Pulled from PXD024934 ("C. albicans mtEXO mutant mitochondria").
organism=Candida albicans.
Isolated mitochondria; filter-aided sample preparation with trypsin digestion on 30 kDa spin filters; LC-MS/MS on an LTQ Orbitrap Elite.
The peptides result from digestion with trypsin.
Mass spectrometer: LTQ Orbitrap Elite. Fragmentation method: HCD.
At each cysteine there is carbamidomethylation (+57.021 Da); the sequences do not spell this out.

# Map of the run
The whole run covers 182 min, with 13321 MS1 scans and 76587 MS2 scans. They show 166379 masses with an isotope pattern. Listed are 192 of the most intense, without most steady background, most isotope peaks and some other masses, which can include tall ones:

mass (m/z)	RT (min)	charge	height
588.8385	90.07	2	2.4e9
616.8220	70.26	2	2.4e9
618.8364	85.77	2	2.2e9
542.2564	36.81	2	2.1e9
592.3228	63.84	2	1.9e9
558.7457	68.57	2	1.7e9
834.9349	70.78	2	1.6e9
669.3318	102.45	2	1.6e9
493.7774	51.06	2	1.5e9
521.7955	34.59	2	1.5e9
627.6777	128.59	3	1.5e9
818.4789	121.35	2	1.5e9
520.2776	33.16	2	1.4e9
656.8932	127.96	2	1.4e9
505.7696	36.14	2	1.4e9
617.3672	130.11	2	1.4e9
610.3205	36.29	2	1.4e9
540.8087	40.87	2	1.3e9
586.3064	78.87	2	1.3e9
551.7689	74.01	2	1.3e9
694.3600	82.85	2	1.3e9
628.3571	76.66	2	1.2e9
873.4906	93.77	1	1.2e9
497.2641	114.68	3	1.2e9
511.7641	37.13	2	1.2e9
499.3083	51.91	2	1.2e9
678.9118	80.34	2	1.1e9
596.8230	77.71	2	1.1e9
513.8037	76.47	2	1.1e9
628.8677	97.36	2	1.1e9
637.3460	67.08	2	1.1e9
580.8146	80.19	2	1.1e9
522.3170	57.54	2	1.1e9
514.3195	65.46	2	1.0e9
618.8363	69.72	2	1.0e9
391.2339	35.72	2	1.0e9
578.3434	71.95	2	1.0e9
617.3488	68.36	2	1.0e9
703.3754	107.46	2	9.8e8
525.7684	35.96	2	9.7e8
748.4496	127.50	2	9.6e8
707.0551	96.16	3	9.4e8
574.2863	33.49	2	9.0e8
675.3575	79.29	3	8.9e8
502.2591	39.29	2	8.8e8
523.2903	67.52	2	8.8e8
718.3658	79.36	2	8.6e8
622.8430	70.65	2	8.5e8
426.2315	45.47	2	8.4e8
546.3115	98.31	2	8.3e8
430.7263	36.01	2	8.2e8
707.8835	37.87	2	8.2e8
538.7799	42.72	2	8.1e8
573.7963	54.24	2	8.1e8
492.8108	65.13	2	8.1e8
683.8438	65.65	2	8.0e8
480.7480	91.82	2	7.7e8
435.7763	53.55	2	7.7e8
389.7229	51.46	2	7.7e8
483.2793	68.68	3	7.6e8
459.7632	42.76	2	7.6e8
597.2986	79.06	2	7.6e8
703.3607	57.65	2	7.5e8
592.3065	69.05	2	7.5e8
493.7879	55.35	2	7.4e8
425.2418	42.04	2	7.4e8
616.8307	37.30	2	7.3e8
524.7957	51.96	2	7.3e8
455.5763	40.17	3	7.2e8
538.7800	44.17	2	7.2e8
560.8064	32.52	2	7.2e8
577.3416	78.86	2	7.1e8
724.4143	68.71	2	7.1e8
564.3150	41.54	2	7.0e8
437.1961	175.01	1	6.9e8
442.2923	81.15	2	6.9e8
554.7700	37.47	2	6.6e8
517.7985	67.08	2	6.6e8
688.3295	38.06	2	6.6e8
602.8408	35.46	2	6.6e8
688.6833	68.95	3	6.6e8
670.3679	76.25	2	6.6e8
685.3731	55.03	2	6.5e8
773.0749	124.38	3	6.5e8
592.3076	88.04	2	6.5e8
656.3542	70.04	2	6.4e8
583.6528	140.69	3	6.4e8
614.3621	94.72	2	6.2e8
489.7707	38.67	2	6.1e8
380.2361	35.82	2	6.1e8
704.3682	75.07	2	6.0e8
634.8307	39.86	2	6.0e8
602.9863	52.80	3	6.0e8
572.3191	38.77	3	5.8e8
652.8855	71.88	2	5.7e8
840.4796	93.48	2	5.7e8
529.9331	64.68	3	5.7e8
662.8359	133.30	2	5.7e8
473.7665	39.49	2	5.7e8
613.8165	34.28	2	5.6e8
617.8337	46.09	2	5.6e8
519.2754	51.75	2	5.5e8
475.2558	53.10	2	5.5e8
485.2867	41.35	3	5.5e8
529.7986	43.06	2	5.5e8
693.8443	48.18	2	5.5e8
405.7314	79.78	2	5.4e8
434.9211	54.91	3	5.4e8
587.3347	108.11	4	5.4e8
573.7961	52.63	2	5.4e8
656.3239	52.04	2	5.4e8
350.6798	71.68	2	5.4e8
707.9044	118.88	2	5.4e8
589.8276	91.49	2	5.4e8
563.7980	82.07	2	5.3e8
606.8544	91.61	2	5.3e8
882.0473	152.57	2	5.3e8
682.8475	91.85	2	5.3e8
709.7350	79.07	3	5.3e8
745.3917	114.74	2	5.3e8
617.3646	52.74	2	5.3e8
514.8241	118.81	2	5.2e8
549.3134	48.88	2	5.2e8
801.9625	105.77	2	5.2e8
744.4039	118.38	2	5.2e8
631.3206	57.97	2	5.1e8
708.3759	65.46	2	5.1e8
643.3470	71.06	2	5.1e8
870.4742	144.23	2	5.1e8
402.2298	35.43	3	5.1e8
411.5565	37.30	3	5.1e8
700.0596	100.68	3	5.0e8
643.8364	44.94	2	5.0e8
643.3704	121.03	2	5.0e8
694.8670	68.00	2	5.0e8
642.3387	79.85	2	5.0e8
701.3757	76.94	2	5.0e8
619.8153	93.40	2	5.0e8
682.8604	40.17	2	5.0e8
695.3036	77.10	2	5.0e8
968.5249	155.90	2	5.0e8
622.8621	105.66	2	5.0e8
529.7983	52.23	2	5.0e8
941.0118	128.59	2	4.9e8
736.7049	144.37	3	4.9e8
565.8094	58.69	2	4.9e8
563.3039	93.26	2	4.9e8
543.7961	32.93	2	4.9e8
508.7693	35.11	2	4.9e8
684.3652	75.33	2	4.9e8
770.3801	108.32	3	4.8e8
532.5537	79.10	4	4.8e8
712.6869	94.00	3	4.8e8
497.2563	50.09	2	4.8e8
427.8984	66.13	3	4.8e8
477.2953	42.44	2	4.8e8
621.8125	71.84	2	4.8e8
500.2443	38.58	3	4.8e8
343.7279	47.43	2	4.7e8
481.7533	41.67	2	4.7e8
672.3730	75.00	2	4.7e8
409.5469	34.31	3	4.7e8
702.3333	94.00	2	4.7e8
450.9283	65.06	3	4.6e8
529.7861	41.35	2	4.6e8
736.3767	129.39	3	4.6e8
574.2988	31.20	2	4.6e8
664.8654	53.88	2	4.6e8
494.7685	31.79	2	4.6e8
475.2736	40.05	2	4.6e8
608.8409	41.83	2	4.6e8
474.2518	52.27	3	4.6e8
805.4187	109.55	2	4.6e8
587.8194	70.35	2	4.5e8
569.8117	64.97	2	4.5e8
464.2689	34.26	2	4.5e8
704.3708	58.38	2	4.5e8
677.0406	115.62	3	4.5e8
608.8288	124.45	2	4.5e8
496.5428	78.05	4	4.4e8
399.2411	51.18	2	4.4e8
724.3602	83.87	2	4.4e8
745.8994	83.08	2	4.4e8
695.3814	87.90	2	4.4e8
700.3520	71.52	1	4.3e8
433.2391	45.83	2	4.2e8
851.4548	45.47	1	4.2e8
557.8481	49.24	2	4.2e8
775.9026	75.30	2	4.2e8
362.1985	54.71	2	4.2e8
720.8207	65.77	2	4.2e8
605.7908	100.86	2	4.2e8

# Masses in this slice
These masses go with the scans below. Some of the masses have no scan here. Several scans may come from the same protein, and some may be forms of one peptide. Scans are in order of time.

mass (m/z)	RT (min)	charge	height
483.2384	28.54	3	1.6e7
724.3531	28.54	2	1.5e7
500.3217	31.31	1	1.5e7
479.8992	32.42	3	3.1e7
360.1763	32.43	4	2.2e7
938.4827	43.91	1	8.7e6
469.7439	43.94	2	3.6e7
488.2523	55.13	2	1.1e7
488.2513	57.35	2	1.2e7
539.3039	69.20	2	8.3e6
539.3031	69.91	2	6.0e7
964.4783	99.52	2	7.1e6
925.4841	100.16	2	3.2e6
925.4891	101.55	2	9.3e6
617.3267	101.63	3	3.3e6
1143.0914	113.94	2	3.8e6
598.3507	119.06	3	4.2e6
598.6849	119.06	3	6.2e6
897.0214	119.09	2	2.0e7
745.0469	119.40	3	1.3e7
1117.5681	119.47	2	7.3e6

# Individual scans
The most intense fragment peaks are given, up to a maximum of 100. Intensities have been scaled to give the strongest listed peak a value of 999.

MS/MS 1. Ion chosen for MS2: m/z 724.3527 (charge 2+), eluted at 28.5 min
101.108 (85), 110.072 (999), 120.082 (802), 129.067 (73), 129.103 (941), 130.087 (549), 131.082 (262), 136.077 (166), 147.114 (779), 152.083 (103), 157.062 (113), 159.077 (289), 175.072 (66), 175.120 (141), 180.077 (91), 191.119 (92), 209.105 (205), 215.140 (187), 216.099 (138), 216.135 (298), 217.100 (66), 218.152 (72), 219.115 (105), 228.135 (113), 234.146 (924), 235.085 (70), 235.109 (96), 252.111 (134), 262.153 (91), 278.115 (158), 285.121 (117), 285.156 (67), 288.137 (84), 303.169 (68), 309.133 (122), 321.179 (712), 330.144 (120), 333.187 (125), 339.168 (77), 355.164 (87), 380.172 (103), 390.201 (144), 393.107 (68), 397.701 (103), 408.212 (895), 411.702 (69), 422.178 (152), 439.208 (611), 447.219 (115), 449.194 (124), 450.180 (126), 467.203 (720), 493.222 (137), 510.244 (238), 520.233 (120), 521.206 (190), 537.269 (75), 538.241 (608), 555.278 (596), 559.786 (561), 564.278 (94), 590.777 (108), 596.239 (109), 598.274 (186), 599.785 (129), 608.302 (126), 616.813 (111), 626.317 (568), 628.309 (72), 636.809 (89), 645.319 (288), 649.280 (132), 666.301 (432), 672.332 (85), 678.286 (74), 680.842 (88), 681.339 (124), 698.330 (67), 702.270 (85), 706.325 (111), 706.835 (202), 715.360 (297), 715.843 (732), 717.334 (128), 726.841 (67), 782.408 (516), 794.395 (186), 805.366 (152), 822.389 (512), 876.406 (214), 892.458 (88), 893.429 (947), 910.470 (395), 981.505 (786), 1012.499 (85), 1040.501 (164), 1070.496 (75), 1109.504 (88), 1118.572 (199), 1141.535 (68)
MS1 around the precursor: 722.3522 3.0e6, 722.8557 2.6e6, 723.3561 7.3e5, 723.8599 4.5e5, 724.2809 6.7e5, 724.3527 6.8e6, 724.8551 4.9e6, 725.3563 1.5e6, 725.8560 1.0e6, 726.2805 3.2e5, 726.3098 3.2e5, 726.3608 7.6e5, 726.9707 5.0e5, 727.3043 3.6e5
Assigned peaks: 101.11 immonium K, 110.07 immonium H, 120.08 immonium F, 129.07 internal-AG, 129.10 y1-H2O, 130.09 y1-NH3, 131.08 a2, 147.11 y1, 157.06 internal-SS-H2O, 159.08 b2, 175.07 internal-SS, 191.12 internal-AF-CO, 209.11 internal-HA, 216.10 b3, 216.14 y2-H2O, 217.10 internal-FS-H2O, 219.12 internal-AF, 228.14 internal-GVA, 234.15 y2, 235.11 internal-FS, 252.11 internal-NH, 285.16 internal-QGV, 303.17 y3-H2O, 309.13 internal-GNH, 321.18 y3, 330.14 b4, 380.17 internal-AGNH, 390.20 y4-H2O, 408.21 y4, 411.70 b9²⁺, 439.21 a5, 447.22 b10²⁺, 449.19 b5-H2O, 450.18 b5-NH3, 467.20 b5, 510.24 a6, 520.23 b6-H2O, 537.27 y5-H2O, 538.24 b6, 555.28 y5, 559.79 y11²⁺, 608.30 y6-H2O, 616.81 y12²⁺, 626.32 y6, 636.81 y13-NH3²⁺, 645.32 y13²⁺, 649.28 b7-NH3, 666.30 b7, 672.33 y14-NH3²⁺, 680.84 y14²⁺, 681.34 y14²⁺ iso1, 715.84 prec-NH3²⁺, 782.41 y8, 794.40 a9, 805.37 b9-NH3, 822.39 b9, 876.41 b10-NH3, 892.46 y9-H2O, 893.43 b10, 910.47 y9, 981.51 y10, 1012.50 a11, 1040.50 b11, 1118.57 y11
Peptide: SAGNHAQGVAFSSSK
ID confidence: almost certain

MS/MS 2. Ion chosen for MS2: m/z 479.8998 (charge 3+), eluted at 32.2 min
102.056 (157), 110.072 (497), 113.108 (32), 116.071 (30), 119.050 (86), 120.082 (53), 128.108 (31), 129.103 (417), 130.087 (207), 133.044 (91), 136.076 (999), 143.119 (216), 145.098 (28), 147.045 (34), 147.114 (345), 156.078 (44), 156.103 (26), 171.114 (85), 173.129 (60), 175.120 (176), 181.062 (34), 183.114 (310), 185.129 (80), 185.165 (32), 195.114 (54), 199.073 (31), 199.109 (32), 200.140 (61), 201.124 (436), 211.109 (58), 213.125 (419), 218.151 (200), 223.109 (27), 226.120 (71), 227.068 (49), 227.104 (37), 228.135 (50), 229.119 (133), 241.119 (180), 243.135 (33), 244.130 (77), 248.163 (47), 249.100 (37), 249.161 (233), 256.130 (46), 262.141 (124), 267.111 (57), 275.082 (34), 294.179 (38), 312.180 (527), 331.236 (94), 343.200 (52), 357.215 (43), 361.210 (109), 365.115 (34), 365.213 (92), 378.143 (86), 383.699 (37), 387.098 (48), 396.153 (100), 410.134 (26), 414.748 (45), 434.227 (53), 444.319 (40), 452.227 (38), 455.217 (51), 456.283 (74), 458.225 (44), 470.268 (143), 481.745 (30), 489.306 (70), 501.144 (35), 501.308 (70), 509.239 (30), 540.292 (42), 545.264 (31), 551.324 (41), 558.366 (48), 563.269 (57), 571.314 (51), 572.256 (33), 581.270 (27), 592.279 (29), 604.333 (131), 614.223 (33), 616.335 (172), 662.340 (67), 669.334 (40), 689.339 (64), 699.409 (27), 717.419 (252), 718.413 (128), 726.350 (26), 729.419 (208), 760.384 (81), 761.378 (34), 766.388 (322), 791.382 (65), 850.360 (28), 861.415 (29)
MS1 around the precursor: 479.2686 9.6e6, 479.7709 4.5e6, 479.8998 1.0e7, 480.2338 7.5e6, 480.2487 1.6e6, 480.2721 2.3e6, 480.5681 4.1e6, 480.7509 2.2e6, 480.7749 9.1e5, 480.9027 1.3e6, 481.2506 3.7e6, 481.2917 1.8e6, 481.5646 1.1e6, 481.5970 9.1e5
Assigned peaks: 102.06 immonium E, 110.07 immonium H, 136.08 immonium Y, 175.12 y1, 249.16 a2, 312.18 y2, 378.14 internal-EEH-H2O, 383.70 y6²⁺, 396.15 internal-EEH, 452.23 y7²⁺, 455.22 internal-PEID, 509.24 internal-IEEH, 540.29 y4, 581.27 y9²⁺, 592.28 internal-PEIDH, 669.33 y5, 766.39 y6
Peptide: YIEEHPEIDHR
ID confidence: almost certain

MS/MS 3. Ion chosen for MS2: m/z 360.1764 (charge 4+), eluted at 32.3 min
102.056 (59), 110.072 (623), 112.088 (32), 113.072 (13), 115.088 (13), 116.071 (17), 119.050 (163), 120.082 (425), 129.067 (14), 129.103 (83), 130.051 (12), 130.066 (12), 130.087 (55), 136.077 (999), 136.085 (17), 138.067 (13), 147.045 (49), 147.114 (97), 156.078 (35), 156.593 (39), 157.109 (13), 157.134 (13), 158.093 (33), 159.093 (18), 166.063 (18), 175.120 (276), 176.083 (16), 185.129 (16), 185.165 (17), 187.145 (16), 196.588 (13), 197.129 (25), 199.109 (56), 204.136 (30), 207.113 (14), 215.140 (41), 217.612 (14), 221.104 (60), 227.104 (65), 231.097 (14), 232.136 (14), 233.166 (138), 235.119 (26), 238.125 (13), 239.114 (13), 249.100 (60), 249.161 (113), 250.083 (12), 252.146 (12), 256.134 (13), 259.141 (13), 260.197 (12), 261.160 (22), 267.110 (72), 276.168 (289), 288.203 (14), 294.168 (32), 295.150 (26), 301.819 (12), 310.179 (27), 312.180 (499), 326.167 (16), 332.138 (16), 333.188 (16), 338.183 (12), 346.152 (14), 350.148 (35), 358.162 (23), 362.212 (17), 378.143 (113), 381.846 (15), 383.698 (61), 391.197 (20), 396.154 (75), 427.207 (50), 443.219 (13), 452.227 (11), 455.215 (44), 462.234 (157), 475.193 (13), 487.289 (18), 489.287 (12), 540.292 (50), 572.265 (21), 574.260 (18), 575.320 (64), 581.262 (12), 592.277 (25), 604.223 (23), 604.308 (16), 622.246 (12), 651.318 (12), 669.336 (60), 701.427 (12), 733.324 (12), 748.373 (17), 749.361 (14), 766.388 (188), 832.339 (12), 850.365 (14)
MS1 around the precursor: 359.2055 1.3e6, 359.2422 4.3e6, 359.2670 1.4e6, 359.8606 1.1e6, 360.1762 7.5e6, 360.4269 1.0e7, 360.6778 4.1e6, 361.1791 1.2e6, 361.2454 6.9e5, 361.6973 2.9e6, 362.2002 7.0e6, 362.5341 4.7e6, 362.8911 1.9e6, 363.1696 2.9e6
The same neutral mass as scan 2, at another charge and at about the same time. Recurring here: that scan's y1, y2, y4, y5, y6, y6²⁺ and y7²⁺.
Assigned peaks: 102.06 immonium E, 110.07 immonium H, 112.09 immonium R-NH3, 136.08 immonium Y, 156.59 y2²⁺, 157.11 y1-H2O, 158.09 y1-NH3, 175.12 y1, 199.11 internal-PE-CO, 227.10 internal-PE, 235.12 internal-HP, 239.11 internal-EH-CO, 249.10 internal-EH-H2O, 249.16 a2, 256.13 y6³⁺, 267.11 internal-EH, 294.17 y2-H2O, 295.15 y2-NH3, 301.82 y7³⁺, 312.18 y2, 326.17 y5-H2O²⁺, 358.16 internal-EID, 378.14 internal-EEH-H2O, 383.70 y6²⁺, 396.15 internal-EEH, 427.21 y3, 443.22 y7-H2O²⁺, 452.23 y7²⁺, 455.22 internal-PEID, 540.29 y4, 572.27 y9-H2O²⁺, 592.28 internal-PEIDH, 669.34 y5, 748.37 y6-H2O, 749.36 y6-NH3, 766.39 y6
Peptide: YIEEHPEIDHR
ID confidence: almost certain

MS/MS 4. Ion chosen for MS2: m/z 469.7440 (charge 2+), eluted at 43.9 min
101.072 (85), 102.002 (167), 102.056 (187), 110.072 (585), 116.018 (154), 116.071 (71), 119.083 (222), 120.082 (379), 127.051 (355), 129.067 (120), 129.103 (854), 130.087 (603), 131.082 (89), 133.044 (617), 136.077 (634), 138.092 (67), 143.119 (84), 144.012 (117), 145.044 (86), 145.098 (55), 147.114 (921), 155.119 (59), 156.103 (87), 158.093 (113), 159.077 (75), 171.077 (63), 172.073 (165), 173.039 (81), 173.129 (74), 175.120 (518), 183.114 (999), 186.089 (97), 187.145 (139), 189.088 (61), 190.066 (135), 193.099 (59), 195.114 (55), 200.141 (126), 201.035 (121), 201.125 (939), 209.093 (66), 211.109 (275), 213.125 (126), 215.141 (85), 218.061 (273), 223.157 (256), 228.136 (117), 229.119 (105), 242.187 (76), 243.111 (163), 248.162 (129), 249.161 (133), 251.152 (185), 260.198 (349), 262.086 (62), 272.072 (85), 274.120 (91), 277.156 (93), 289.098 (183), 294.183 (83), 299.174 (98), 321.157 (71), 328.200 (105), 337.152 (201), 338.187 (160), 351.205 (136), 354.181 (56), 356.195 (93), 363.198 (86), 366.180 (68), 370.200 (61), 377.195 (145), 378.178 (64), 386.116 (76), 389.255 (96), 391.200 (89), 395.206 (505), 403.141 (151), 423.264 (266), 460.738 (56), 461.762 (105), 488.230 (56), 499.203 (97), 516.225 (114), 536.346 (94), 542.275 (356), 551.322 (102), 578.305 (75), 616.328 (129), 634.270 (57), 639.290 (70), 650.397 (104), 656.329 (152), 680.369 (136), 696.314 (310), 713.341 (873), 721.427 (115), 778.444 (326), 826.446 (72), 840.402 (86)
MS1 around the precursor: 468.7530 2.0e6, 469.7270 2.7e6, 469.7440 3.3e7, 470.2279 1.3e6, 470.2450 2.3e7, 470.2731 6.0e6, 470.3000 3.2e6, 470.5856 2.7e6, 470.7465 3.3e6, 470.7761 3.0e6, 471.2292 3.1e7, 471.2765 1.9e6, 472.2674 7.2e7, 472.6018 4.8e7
Assigned peaks: 129.10 y1-H2O, 130.09 y1-NH3, 133.04 a1, 136.08 immonium Y, 147.11 y1, 190.07 a2, 218.06 b2, 242.19 y2-H2O, 243.11 internal-GAN, 260.20 y2, 289.10 b3, 299.17 internal-ANI, 356.20 internal-GANI, 386.12 b4-NH3, 391.20 internal-NIY, 403.14 b4, 423.26 y3, 460.74 prec-H2O²⁺, 488.23 a5, 499.20 b5-NH3, 516.23 b5, 536.35 y4, 650.40 y5, 721.43 y6, 778.44 y7
Peptide: CGANIYLK
ID confidence: almost certain

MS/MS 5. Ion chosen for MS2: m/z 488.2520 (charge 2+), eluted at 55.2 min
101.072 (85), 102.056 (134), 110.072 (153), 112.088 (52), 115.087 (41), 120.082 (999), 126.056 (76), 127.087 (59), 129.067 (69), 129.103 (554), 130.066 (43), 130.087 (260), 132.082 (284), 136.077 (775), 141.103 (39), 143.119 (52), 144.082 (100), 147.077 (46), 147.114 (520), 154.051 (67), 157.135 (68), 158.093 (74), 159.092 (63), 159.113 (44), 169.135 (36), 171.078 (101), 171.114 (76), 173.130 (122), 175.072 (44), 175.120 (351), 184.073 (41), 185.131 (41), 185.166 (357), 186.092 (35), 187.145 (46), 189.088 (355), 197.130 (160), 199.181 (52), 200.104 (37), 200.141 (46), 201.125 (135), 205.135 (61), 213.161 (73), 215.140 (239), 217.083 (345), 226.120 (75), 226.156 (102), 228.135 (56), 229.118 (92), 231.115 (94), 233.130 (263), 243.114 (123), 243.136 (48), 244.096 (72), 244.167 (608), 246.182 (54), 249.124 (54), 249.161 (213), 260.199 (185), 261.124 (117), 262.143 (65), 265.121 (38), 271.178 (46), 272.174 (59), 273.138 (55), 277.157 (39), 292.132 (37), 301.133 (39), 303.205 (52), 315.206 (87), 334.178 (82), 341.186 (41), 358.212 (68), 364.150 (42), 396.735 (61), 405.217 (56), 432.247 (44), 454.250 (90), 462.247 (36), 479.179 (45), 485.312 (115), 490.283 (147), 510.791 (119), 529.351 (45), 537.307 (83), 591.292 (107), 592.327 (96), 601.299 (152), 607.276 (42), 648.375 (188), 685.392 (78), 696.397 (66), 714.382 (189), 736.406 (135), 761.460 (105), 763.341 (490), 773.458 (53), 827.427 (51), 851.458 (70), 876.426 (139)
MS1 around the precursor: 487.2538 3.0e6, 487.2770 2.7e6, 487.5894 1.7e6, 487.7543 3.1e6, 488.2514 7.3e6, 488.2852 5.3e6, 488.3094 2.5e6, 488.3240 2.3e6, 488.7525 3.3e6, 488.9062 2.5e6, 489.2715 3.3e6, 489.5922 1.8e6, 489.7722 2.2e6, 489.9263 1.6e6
Assigned peaks: 102.06 immonium E, 112.09 immonium R-NH3, 158.09 y1-NH3, 159.09 immonium W, 175.12 y1, 185.17 a2, 213.16 b2, 462.25 y3, 591.29 y4, 763.34 y6, 876.43 y7
Peptide: VLGDETWR
ID confidence: highly likely

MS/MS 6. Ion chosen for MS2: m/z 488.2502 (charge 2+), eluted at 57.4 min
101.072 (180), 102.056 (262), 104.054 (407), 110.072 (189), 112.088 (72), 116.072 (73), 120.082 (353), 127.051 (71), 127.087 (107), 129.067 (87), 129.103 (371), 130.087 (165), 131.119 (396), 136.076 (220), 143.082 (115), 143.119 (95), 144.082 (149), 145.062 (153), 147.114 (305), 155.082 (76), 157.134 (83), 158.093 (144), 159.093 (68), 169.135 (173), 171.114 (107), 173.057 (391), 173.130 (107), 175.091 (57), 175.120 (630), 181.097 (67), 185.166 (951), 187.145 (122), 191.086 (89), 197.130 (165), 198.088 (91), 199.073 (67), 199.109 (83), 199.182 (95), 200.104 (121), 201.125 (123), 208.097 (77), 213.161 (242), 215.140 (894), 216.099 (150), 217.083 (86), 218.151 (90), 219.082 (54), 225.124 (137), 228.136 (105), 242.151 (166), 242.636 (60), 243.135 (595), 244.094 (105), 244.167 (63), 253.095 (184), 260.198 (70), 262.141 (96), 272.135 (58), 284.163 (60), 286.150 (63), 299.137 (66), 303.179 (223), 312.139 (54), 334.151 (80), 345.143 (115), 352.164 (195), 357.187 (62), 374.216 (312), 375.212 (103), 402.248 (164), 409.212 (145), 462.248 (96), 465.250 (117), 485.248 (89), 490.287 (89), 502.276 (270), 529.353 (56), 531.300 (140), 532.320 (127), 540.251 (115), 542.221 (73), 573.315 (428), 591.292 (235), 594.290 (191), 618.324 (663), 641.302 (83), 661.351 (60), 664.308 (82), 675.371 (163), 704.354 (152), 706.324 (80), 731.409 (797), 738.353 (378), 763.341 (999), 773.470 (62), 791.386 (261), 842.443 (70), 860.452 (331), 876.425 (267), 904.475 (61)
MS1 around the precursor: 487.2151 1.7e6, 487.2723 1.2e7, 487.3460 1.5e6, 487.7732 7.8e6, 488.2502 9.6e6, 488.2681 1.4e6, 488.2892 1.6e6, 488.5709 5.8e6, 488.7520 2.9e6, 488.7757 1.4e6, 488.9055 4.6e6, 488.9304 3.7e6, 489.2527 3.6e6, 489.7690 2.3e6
Same precursor as scan 5, but 2 min later. Recurring here: that scan's b2, y1, y3, y4, y6 and y7.
Assigned peaks: 102.06 immonium E, 112.09 immonium R-NH3, 158.09 y1-NH3, 159.09 immonium W, 175.12 y1, 185.17 a2, 213.16 b2, 462.25 y3, 591.29 y4, 706.32 y5, 763.34 y6, 876.43 y7
Peptide: VLGDETWR
ID confidence: almost certain
Looks chimeric with: DGAGSATLSMAQAGAR [z=3] - 173.06 b2, 244.09 b3, 303.18 y3, 374.22 y4, 502.28 y5, 573.32 y6, 704.35 y7, 791.39 y8, 904.48 y9

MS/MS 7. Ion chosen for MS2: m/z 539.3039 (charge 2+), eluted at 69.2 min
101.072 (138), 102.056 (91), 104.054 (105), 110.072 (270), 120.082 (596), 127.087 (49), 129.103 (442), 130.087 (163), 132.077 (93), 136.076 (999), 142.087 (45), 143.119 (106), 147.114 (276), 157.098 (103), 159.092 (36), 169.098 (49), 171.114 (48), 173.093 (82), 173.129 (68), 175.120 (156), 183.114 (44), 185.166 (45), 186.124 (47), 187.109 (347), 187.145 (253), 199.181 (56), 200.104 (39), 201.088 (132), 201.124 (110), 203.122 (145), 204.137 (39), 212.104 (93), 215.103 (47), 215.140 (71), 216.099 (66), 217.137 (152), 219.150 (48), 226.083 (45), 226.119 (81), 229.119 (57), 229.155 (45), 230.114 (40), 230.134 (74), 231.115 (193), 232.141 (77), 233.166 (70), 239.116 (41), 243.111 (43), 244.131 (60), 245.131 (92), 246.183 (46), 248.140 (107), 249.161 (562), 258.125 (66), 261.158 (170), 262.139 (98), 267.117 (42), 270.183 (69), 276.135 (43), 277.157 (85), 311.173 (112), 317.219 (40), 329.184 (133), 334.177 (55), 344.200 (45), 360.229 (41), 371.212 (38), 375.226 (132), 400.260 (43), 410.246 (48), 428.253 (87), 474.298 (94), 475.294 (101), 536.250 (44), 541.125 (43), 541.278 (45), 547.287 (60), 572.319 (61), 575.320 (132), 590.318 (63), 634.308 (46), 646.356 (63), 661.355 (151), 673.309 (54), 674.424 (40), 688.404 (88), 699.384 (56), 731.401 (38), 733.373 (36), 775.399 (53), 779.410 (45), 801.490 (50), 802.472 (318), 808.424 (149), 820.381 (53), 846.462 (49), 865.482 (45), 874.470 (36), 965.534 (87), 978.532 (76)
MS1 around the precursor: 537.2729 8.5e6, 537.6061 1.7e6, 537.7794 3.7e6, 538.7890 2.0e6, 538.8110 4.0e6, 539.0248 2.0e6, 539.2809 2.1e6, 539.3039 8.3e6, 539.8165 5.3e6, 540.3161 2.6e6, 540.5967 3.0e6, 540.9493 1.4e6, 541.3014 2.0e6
Assigned peaks: 120.08 immonium F, 129.10 a2, 130.09 y1-NH3, 147.11 y1, 157.10 b2, 212.10 internal-GTA-H2O, 229.16 y2-NH3, 230.11 internal-GTA, 246.18 y2, 270.18 b3, 317.22 y3, 329.18 internal-GTAV, 400.26 y4-H2O, 475.29 y5, 590.32 y6, 661.36 y7, 808.42 y8, 978.53 y10
Peptide: VGLFADGTAVK
ID confidence: almost certain
Looks chimeric with: LYGATVVLDK [z=2] - 262.14 y2, 277.16 b2, 334.18 b3, 375.23 y3, 474.30 y4, 802.47 y8, 965.53 y9

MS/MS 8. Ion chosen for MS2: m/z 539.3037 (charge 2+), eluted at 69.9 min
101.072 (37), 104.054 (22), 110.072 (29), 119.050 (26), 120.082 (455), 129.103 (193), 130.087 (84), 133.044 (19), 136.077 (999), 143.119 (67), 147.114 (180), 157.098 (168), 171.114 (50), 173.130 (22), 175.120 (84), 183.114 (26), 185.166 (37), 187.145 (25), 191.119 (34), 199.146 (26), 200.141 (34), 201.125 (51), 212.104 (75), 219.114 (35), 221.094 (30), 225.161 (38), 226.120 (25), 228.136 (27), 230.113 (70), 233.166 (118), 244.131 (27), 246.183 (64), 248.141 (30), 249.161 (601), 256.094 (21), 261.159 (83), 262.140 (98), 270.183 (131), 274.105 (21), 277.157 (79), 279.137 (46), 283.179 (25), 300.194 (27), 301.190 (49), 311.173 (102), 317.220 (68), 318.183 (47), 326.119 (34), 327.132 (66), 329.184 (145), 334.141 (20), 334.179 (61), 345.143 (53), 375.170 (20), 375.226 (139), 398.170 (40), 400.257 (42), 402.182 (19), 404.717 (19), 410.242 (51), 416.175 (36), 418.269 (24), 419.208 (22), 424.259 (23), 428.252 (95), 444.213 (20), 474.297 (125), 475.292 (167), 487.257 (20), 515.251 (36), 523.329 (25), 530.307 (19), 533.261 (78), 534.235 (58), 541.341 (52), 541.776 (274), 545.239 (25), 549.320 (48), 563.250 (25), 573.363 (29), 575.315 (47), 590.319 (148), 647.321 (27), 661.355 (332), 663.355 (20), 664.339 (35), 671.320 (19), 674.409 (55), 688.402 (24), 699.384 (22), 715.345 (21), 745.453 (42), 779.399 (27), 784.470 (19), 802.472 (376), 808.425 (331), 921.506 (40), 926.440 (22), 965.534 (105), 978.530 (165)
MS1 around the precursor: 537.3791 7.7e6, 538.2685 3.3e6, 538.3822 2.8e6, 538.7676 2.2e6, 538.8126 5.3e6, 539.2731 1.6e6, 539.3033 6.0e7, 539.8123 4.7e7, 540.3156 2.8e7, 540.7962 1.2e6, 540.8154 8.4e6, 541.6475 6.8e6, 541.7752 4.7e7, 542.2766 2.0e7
Same precursor as scan 7. The peaks in common include scan 7's y1, y2, y3, y5, y6, y7, y8 and y10.
Assigned peaks: 120.08 immonium F, 129.10 a2, 130.09 y1-NH3, 147.11 y1, 157.10 b2, 212.10 internal-GTA-H2O, 230.11 internal-GTA, 246.18 y2, 256.09 internal-DGT-H2O, 270.18 b3, 274.11 internal-DGT, 300.19 y3-NH3, 317.22 y3, 318.18 internal-GLF, 329.18 internal-GTAV, 334.14 internal-FAD, 345.14 internal-ADGT, 400.26 y4-H2O, 404.72 y8²⁺, 418.27 y4, 475.29 y5, 590.32 y6, 661.36 y7, 808.43 y8, 921.51 y9, 978.53 y10
Peptide: VGLFADGTAVK
ID confidence: almost certain
Looks chimeric with: LYGATVVLDK [z=2] - 262.14 y2, 277.16 b2, 334.18 b3, 375.23 y3, 474.30 y4, 573.36 y5, 674.41 y6, 745.45 y7, 802.47 y8, 965.53 y9

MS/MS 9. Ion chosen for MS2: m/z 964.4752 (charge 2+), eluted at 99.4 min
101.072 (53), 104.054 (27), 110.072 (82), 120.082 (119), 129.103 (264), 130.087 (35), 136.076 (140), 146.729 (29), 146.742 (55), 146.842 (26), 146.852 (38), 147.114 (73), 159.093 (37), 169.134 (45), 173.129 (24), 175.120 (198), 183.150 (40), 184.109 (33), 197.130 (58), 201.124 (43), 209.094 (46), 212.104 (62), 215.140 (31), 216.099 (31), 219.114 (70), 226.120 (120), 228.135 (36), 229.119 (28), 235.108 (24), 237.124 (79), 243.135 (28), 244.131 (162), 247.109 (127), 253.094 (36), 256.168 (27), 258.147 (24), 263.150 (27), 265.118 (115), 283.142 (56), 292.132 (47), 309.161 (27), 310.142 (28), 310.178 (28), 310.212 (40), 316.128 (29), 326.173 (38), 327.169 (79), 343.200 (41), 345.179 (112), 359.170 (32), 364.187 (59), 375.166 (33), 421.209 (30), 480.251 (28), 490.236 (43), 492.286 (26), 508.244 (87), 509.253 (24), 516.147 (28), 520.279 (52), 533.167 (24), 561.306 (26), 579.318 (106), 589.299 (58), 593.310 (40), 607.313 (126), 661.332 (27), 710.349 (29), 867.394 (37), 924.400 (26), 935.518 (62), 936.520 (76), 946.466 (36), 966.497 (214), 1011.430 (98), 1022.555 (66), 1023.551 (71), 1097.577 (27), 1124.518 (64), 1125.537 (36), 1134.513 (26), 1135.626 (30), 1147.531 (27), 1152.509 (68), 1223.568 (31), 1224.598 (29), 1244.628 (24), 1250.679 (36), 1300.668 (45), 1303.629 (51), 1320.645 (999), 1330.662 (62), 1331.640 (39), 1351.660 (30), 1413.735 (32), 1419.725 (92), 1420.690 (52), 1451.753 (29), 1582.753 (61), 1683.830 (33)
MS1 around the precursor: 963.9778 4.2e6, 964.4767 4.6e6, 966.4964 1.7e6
Assigned peaks: 104.05 immonium M, 120.08 immonium F, 136.08 immonium Y, 169.13 internal-VP-CO, 173.13 internal-LS-CO, 175.12 y1, 197.13 internal-VP, 201.12 internal-LS, 216.10 internal-SGA, 226.12 b2-H2O, 237.12 internal-TY-CO, 244.13 b2, 247.11 internal-TY-H2O, 258.15 internal-LSG, 265.12 internal-TY, 310.21 internal-PVL, 327.17 b3-H2O, 345.18 b3, 364.19 internal-TYV, 480.25 a4, 490.24 b4-H2O, 492.29 internal-KTYV, 508.24 b4, 579.32 a5, 589.30 b5-H2O, 607.31 b5, 710.35 y13²⁺, 867.39 y7, 924.40 y8, 1011.43 y9, 1124.52 y10, 1223.57 y11, 1303.63 y12-NH3, 1320.65 y12, 1419.73 y13, 1582.75 y14, 1683.83 y15
Peptide: DKTYVPVLSGANMNFDR with an M+1 precursor
ID confidence: almost certain

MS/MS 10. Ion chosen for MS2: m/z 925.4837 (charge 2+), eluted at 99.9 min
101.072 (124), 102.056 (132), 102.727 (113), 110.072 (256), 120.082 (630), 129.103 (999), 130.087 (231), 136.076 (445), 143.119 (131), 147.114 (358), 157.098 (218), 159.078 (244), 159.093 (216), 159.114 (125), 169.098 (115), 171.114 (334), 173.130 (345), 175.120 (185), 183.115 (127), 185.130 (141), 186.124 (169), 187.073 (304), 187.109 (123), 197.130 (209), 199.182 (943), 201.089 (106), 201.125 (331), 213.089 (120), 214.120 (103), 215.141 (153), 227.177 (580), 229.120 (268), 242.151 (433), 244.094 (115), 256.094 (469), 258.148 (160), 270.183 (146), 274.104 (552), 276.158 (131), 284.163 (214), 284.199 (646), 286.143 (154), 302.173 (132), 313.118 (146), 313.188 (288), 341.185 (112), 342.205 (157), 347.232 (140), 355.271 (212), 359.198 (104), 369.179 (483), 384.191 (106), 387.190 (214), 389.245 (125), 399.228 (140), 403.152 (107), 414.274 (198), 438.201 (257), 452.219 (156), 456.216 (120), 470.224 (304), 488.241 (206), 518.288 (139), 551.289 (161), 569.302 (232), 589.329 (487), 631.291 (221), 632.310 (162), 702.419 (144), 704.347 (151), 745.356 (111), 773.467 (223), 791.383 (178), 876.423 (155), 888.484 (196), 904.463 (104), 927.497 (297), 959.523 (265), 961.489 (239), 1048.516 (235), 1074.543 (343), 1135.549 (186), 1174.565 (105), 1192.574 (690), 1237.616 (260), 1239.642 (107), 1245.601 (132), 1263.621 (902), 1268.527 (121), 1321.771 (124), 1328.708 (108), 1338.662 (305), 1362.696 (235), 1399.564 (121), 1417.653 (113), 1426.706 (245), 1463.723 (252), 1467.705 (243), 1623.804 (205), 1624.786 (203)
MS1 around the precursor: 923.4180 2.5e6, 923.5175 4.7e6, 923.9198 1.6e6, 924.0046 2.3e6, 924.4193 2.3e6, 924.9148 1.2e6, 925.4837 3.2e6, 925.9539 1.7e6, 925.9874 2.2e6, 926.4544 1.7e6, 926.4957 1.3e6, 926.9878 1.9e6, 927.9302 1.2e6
Assigned peaks: 101.07 immonium Q, 102.06 immonium E, 129.10 y1-H2O, 130.09 y1-NH3, 136.08 immonium Y, 147.11 y1, 199.18 a2, 227.18 b2, 270.18 internal-IGV, 284.20 b3, 286.14 internal-GVE, 347.23 y3, 387.19 internal-GVET, 399.23 internal-IGVE, 589.33 y5, 702.42 y6, 888.48 y8, 959.52 y9, 1074.54 y10, 1237.62 y11, 1338.66 y12, 1467.71 y13, 1623.80 y15
Peptide: IIGVETYDADALNQSLK
ID confidence: almost certain

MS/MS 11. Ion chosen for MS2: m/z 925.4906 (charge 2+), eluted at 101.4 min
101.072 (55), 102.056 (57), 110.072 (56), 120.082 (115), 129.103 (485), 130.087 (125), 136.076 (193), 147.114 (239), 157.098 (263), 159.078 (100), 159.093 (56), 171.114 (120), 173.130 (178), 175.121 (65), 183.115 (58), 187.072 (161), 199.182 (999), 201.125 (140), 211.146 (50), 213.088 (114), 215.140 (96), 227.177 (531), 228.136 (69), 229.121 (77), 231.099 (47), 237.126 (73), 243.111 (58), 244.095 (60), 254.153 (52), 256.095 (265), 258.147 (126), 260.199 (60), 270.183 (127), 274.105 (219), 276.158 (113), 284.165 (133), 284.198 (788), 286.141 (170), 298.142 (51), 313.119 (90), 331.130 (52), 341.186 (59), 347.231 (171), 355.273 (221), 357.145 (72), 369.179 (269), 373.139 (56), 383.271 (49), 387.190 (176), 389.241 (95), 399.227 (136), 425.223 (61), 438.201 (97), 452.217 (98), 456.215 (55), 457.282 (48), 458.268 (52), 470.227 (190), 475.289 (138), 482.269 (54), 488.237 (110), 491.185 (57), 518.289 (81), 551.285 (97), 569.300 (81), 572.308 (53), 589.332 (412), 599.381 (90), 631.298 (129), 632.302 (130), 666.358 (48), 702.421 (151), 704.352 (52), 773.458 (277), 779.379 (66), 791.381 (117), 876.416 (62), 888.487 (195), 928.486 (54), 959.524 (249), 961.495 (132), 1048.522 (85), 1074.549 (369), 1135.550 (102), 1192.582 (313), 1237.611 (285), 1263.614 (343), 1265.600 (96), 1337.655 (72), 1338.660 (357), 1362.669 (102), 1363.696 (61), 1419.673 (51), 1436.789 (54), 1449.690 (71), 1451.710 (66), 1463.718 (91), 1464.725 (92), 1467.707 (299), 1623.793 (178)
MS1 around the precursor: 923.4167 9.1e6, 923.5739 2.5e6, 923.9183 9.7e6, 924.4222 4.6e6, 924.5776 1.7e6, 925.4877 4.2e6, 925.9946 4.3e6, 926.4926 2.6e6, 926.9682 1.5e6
The same precursor as scan 10, but 2 min later. Shared peaks include scan 10's y6, y8, y9, y10, y11, y12, y13 and y15.
Assigned peaks: 101.07 immonium Q, 102.06 immonium E, 129.10 y1-H2O, 130.09 y1-NH3, 136.08 immonium Y, 147.11 y1, 157.10 internal-GV, 159.08 internal-DA-CO, 171.11 internal-IG, 173.13 internal-SL-CO, 183.12 internal-SL-H2O, 187.07 internal-DA, 199.18 a2, 201.13 internal-SL, 213.09 internal-ET-H2O, 227.18 b2, 228.14 internal-LN, 229.12 internal-VE, 231.10 internal-ET, 243.11 internal-NQ, 260.20 y2, 270.18 internal-IGV, 284.20 b3, 286.14 internal-GVE, 347.23 y3, 355.27 a4, 373.14 internal-DADA, 383.27 b4, 387.19 internal-GVET, 399.23 internal-IGVE, 457.28 y4-H2O, 458.27 y4-NH3, 475.29 y4, 572.31 y5-NH3, 589.33 y5, 702.42 y6, 773.46 y7, 888.49 y8, 959.52 y9, 1074.55 y10, 1237.61 y11, 1338.66 y12, 1449.69 y13-H2O, 1467.71 y13, 1623.79 y15
Peptide: IIGVETYDADALNQSLK
ID confidence: highly likely

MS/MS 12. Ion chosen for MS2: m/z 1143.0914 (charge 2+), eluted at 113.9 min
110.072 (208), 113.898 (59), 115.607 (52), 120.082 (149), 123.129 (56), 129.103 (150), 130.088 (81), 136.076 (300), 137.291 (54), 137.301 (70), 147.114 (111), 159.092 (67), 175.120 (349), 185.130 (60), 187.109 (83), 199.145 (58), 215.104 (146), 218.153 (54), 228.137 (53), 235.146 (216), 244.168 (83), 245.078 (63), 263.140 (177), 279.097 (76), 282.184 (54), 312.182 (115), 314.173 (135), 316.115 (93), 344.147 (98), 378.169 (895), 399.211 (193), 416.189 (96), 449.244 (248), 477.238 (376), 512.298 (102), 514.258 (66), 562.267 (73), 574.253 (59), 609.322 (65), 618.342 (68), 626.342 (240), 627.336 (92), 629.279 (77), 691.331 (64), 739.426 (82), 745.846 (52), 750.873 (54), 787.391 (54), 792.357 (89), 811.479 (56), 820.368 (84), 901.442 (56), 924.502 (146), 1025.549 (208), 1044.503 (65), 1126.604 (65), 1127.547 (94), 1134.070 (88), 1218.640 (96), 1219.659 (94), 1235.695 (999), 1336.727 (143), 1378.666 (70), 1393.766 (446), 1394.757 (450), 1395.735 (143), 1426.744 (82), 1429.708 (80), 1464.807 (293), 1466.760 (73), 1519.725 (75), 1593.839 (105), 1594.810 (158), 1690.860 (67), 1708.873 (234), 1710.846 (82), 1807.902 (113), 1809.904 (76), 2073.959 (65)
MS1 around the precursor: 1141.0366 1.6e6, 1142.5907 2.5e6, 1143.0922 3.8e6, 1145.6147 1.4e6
Assigned peaks: 110.07 immonium H, 136.08 immonium Y, 175.12 y1, 185.13 internal-AI, 187.11 internal-DV-CO, 199.15 internal-VV, 215.10 internal-DV, 228.14 internal-IN, 235.15 a2, 245.08 internal-DE, 263.14 b2, 279.10 internal-YD, 312.18 y2, 314.17 internal-DVV, 316.12 internal-DEA, 344.15 internal-VDE, 378.17 b3, 399.21 y3, 449.24 a4, 477.24 b4, 512.30 y4, 609.32 y5-NH3, 618.34 y11²⁺, 626.34 y5, 691.33 b6, 739.43 y6, 820.37 b7, 924.50 y8, 1025.55 y9, 1134.07 prec-NH3²⁺, 1235.70 y11, 1336.73 y12, 1393.77 y13, 1464.81 y14, 1593.84 y15, 1690.86 y16-H2O, 1708.87 y16
Peptide: VYDVVDEAGTPLTNAINLSHR with an M+1 precursor
ID confidence: almost certain

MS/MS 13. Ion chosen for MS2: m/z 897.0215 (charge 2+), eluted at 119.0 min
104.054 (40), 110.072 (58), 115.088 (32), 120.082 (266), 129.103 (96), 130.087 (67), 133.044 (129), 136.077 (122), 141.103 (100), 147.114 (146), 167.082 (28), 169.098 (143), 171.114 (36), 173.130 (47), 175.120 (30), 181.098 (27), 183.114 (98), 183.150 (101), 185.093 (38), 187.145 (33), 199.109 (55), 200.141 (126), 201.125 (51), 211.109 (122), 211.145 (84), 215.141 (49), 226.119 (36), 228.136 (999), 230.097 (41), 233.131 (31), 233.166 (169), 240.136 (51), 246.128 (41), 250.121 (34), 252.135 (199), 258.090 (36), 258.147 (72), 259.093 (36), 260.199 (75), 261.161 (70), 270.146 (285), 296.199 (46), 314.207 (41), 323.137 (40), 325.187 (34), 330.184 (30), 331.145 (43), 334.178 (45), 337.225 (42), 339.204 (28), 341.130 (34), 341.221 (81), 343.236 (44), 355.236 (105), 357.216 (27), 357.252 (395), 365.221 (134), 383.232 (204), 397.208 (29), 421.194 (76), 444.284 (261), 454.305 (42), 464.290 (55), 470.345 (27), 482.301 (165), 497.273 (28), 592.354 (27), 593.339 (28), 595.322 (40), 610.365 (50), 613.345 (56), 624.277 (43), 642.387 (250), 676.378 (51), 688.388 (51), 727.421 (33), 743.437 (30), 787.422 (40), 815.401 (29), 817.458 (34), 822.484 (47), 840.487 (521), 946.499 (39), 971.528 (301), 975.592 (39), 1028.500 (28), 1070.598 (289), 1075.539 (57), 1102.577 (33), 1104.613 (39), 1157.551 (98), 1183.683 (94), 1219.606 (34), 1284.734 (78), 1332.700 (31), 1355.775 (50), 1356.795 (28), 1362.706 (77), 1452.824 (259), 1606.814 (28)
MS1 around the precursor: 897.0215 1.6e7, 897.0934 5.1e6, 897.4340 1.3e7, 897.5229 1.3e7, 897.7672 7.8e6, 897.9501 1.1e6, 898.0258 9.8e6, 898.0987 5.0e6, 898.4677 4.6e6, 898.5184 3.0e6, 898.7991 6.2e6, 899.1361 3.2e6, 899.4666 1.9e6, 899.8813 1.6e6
Assigned peaks: 104.05 immonium M, 129.10 y1-H2O, 130.09 y1-NH3, 141.10 internal-PA-CO, 147.11 y1, 167.08 internal-PS-H2O, 169.10 internal-PA, 171.11 internal-PT-CO, 173.13 internal-SI-CO, 181.10 internal-PT-H2O, 183.11 internal-SI-H2O, 183.15 internal-IP-CO, 185.09 internal-PS, 187.15 internal-TI-CO, 199.11 internal-PT, 200.14 a2, 201.13 internal-SI, 211.11 b2-NH3, 211.15 internal-IP, 215.14 internal-TI, 228.14 b2, 252.14 internal-PAT-H2O, 260.20 y2, 270.15 internal-PAT, 325.19 internal-NIP, 341.22 b3, 383.23 internal-IPAT, 397.21 internal-PTPT, 444.28 y4, 482.30 internal-PATIV, 592.35 b6-H2O, 593.34 b6-NH3, 610.37 b6, 613.35 internal-PATIVM, 642.39 y6, 743.44 y7, 822.48 y8-H2O, 840.49 y8, 971.53 y9, 1070.60 y10, 1183.68 y11, 1284.73 y12, 1355.78 y13, 1452.82 y14
Peptide: LNIPATIVMPTPTPSIK
ID confidence: almost certain

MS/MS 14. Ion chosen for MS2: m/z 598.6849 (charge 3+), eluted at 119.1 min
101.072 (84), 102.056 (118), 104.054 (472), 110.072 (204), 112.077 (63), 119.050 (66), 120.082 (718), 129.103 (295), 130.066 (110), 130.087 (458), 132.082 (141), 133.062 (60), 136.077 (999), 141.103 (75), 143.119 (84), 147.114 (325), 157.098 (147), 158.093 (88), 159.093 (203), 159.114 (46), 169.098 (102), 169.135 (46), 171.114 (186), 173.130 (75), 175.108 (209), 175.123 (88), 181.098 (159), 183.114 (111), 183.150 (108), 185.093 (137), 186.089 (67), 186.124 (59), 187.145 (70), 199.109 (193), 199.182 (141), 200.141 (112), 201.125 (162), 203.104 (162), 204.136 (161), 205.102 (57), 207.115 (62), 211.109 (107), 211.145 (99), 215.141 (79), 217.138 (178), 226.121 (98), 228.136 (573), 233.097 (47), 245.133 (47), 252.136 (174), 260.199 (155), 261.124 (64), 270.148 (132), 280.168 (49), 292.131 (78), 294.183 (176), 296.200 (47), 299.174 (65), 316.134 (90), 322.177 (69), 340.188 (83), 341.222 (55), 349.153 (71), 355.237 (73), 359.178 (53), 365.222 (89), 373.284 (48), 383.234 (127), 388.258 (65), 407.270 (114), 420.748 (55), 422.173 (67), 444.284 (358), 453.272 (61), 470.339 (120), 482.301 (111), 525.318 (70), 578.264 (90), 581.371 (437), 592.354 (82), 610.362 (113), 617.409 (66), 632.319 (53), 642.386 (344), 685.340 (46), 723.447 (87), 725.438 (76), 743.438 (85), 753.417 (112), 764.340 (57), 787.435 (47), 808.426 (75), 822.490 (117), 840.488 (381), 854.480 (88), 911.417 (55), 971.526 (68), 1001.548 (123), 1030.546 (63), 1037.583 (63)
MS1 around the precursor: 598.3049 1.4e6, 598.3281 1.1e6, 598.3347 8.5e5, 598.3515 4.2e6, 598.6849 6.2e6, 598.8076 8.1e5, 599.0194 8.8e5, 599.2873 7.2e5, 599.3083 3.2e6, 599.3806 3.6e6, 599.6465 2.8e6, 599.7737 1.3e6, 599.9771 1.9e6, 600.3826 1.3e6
Assigned peaks: 104.05 immonium M, 129.10 y1-H2O, 130.09 y1-NH3, 147.11 y1, 200.14 a2, 211.11 b2-NH3, 228.14 b2, 252.14 internal-PAT-H2O, 260.20 y2, 270.15 internal-PAT, 341.22 b3, 383.23 internal-IPAT, 420.75 y8²⁺, 444.28 y4, 482.30 internal-PATIV, 610.36 b6, 642.39 y6, 723.45 b7, 743.44 y7, 840.49 y8, 971.53 y9
Peptide: LNIPATIVMPTPTPSIK with an M+1 precursor
ID confidence: almost certain

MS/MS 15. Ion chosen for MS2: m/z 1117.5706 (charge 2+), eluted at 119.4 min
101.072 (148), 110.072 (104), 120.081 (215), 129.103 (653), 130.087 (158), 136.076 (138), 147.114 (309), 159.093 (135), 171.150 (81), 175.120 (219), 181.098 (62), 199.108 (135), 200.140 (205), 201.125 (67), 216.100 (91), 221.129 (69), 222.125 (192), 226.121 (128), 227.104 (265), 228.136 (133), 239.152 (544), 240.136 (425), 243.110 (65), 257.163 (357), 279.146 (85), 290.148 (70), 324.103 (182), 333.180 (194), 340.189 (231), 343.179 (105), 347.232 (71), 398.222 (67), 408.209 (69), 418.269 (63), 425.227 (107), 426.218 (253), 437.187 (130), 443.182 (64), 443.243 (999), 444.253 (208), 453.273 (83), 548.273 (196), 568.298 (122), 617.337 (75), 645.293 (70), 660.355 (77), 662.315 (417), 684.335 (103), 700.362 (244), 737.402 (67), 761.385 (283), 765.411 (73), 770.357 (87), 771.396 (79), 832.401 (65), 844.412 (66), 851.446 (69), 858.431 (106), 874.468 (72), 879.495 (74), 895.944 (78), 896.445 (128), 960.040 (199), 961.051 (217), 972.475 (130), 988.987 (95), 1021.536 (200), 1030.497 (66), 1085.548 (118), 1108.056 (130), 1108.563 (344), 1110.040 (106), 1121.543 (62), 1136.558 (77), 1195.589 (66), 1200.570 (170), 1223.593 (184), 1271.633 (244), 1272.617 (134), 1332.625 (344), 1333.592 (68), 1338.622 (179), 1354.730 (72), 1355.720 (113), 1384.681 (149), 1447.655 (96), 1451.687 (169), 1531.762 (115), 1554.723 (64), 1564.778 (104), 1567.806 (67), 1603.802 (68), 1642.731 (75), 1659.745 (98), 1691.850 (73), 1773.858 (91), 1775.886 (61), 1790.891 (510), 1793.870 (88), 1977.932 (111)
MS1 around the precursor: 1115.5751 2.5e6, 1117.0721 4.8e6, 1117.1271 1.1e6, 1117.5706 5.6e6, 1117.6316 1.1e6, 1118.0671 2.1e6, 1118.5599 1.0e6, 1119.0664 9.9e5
Assigned peaks: 101.07 a1, 120.08 immonium F, 129.10 y1-H2O, 130.09 y1-NH3, 147.11 y1, 159.09 immonium W, 199.11 internal-PE-CO, 216.10 internal-SQ, 227.10 internal-PE, 239.15 b2-H2O, 240.14 b2-NH3, 257.16 b2, 333.18 y3, 340.19 internal-PEL, 425.23 b3-H2O, 426.22 b3-NH3, 443.24 b3, 453.27 internal-PELL, 548.27 y5, 568.30 internal-PELLD, 645.29 y6-NH3, 662.32 y6, 761.39 y7, 874.47 y8, 895.94 y16²⁺, 896.45 y16²⁺ iso1, 988.99 y17²⁺, 1021.54 y9, 1108.06 prec-H2O²⁺, 1108.56 prec-NH3²⁺, 1136.56 y10, 1223.59 y11, 1338.62 y12, 1564.78 y14, 1773.86 y16-NH3, 1790.89 y16
Peptide: QKWPELLDSDFIVNSQGEK with an M+1 precursor
ID confidence: almost certain

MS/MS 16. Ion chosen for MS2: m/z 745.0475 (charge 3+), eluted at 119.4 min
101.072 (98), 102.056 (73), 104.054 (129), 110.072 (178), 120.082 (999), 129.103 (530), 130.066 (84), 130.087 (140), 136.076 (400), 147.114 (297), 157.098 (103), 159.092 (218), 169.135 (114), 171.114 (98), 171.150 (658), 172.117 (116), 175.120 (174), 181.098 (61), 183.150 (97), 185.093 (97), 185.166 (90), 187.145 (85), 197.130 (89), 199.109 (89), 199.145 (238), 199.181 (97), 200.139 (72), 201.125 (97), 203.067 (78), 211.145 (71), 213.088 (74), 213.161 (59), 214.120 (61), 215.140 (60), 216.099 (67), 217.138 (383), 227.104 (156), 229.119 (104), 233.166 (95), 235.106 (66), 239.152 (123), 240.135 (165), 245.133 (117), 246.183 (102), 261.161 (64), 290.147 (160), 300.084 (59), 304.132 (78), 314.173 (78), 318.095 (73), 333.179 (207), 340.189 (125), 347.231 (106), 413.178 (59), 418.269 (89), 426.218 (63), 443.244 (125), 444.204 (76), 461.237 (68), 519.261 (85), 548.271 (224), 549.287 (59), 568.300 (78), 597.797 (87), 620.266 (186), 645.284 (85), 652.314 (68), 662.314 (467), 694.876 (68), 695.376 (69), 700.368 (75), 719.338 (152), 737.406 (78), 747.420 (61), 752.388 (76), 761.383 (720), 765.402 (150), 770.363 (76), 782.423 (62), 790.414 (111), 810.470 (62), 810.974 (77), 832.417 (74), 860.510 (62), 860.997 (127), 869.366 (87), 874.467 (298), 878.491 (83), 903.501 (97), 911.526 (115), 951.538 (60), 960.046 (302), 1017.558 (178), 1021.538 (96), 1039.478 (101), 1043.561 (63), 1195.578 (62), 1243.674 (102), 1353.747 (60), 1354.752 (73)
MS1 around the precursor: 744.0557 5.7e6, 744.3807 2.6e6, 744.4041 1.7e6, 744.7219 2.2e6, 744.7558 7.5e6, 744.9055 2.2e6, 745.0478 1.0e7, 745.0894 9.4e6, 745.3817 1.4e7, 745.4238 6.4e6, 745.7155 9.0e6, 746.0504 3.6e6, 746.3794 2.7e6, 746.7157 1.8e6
Assigned peaks: 101.07 a1, 102.06 immonium E, 120.08 immonium F, 129.10 y1-H2O, 130.09 y1-NH3, 147.11 y1, 159.09 immonium W, 239.15 b2-H2O, 240.14 b2-NH3, 300.08 internal-DSD-H2O, 318.10 internal-DSD, 333.18 y3, 340.19 internal-PEL, 426.22 b3-NH3, 443.24 b3, 461.24 y4, 548.27 y5, 549.29 b9²⁺, 568.30 internal-PELLD, 597.80 b10-H2O²⁺, 645.28 y6-NH3, 652.31 b5-NH3, 662.31 y6, 761.38 y7, 765.40 b6-NH3, 782.42 b6, 874.47 y8, 1021.54 y9, 1195.58 b10-NH3
Peptide: QKWPELLDSDFIVNSQGEK
ID confidence: almost certain
Looks chimeric with: GVNYASFHPTLPLIVSAGDDR [z=3] - 157.10 b2, 175.12 y1, 290.15 y2, 620.27 y6, 719.34 y7, 832.42 y8, 1353.75 y13

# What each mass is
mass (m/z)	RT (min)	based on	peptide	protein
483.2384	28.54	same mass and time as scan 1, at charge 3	SAGNHAQGVAFSSSK	ILV1
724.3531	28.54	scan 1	SAGNHAQGVAFSSSK	ILV1
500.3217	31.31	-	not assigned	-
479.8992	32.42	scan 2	YIEEHPEIDHR	ILV1
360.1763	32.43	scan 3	YIEEHPEIDHR	ILV1
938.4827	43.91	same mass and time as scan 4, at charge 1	CGANIYLK	ILV1
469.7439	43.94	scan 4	CGANIYLK	ILV1
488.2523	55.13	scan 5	VLGDETWR	ILV1
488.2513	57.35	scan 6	VLGDETWR	ILV1
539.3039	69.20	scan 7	VGLFADGTAVK	ILV1
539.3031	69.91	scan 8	VGLFADGTAVK	ILV1
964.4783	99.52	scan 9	DKTYVPVLSGANMNFDR with an M+1 precursor	ILV1
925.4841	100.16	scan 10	IIGVETYDADALNQSLK	ILV1
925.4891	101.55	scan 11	IIGVETYDADALNQSLK	ILV1
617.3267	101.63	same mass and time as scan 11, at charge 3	IIGVETYDADALNQSLK	ILV1
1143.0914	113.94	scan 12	VYDVVDEAGTPLTNAINLSHR with an M+1 precursor	ILV1
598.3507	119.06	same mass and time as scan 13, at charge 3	LNIPATIVMPTPTPSIK	ILV1
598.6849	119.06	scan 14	LNIPATIVMPTPTPSIK with an M+1 precursor	ILV1
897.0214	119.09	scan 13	LNIPATIVMPTPTPSIK	ILV1
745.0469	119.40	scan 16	QKWPELLDSDFIVNSQGEK	ILV1
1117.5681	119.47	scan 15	QKWPELLDSDFIVNSQGEK with an M+1 precursor	ILV1

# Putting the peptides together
- Scans 1, 2, 3, 4, 5, 6, 7, 8, 9, 10, 11, 12, 13, 14, 15 and 16: 10 peptides of Threonine dehydratase (ILV1, Q59P56). These scans cover residues 37-55, 68-96, 133-164, 258-274, 284-302 and 348-375 of its 569 residues.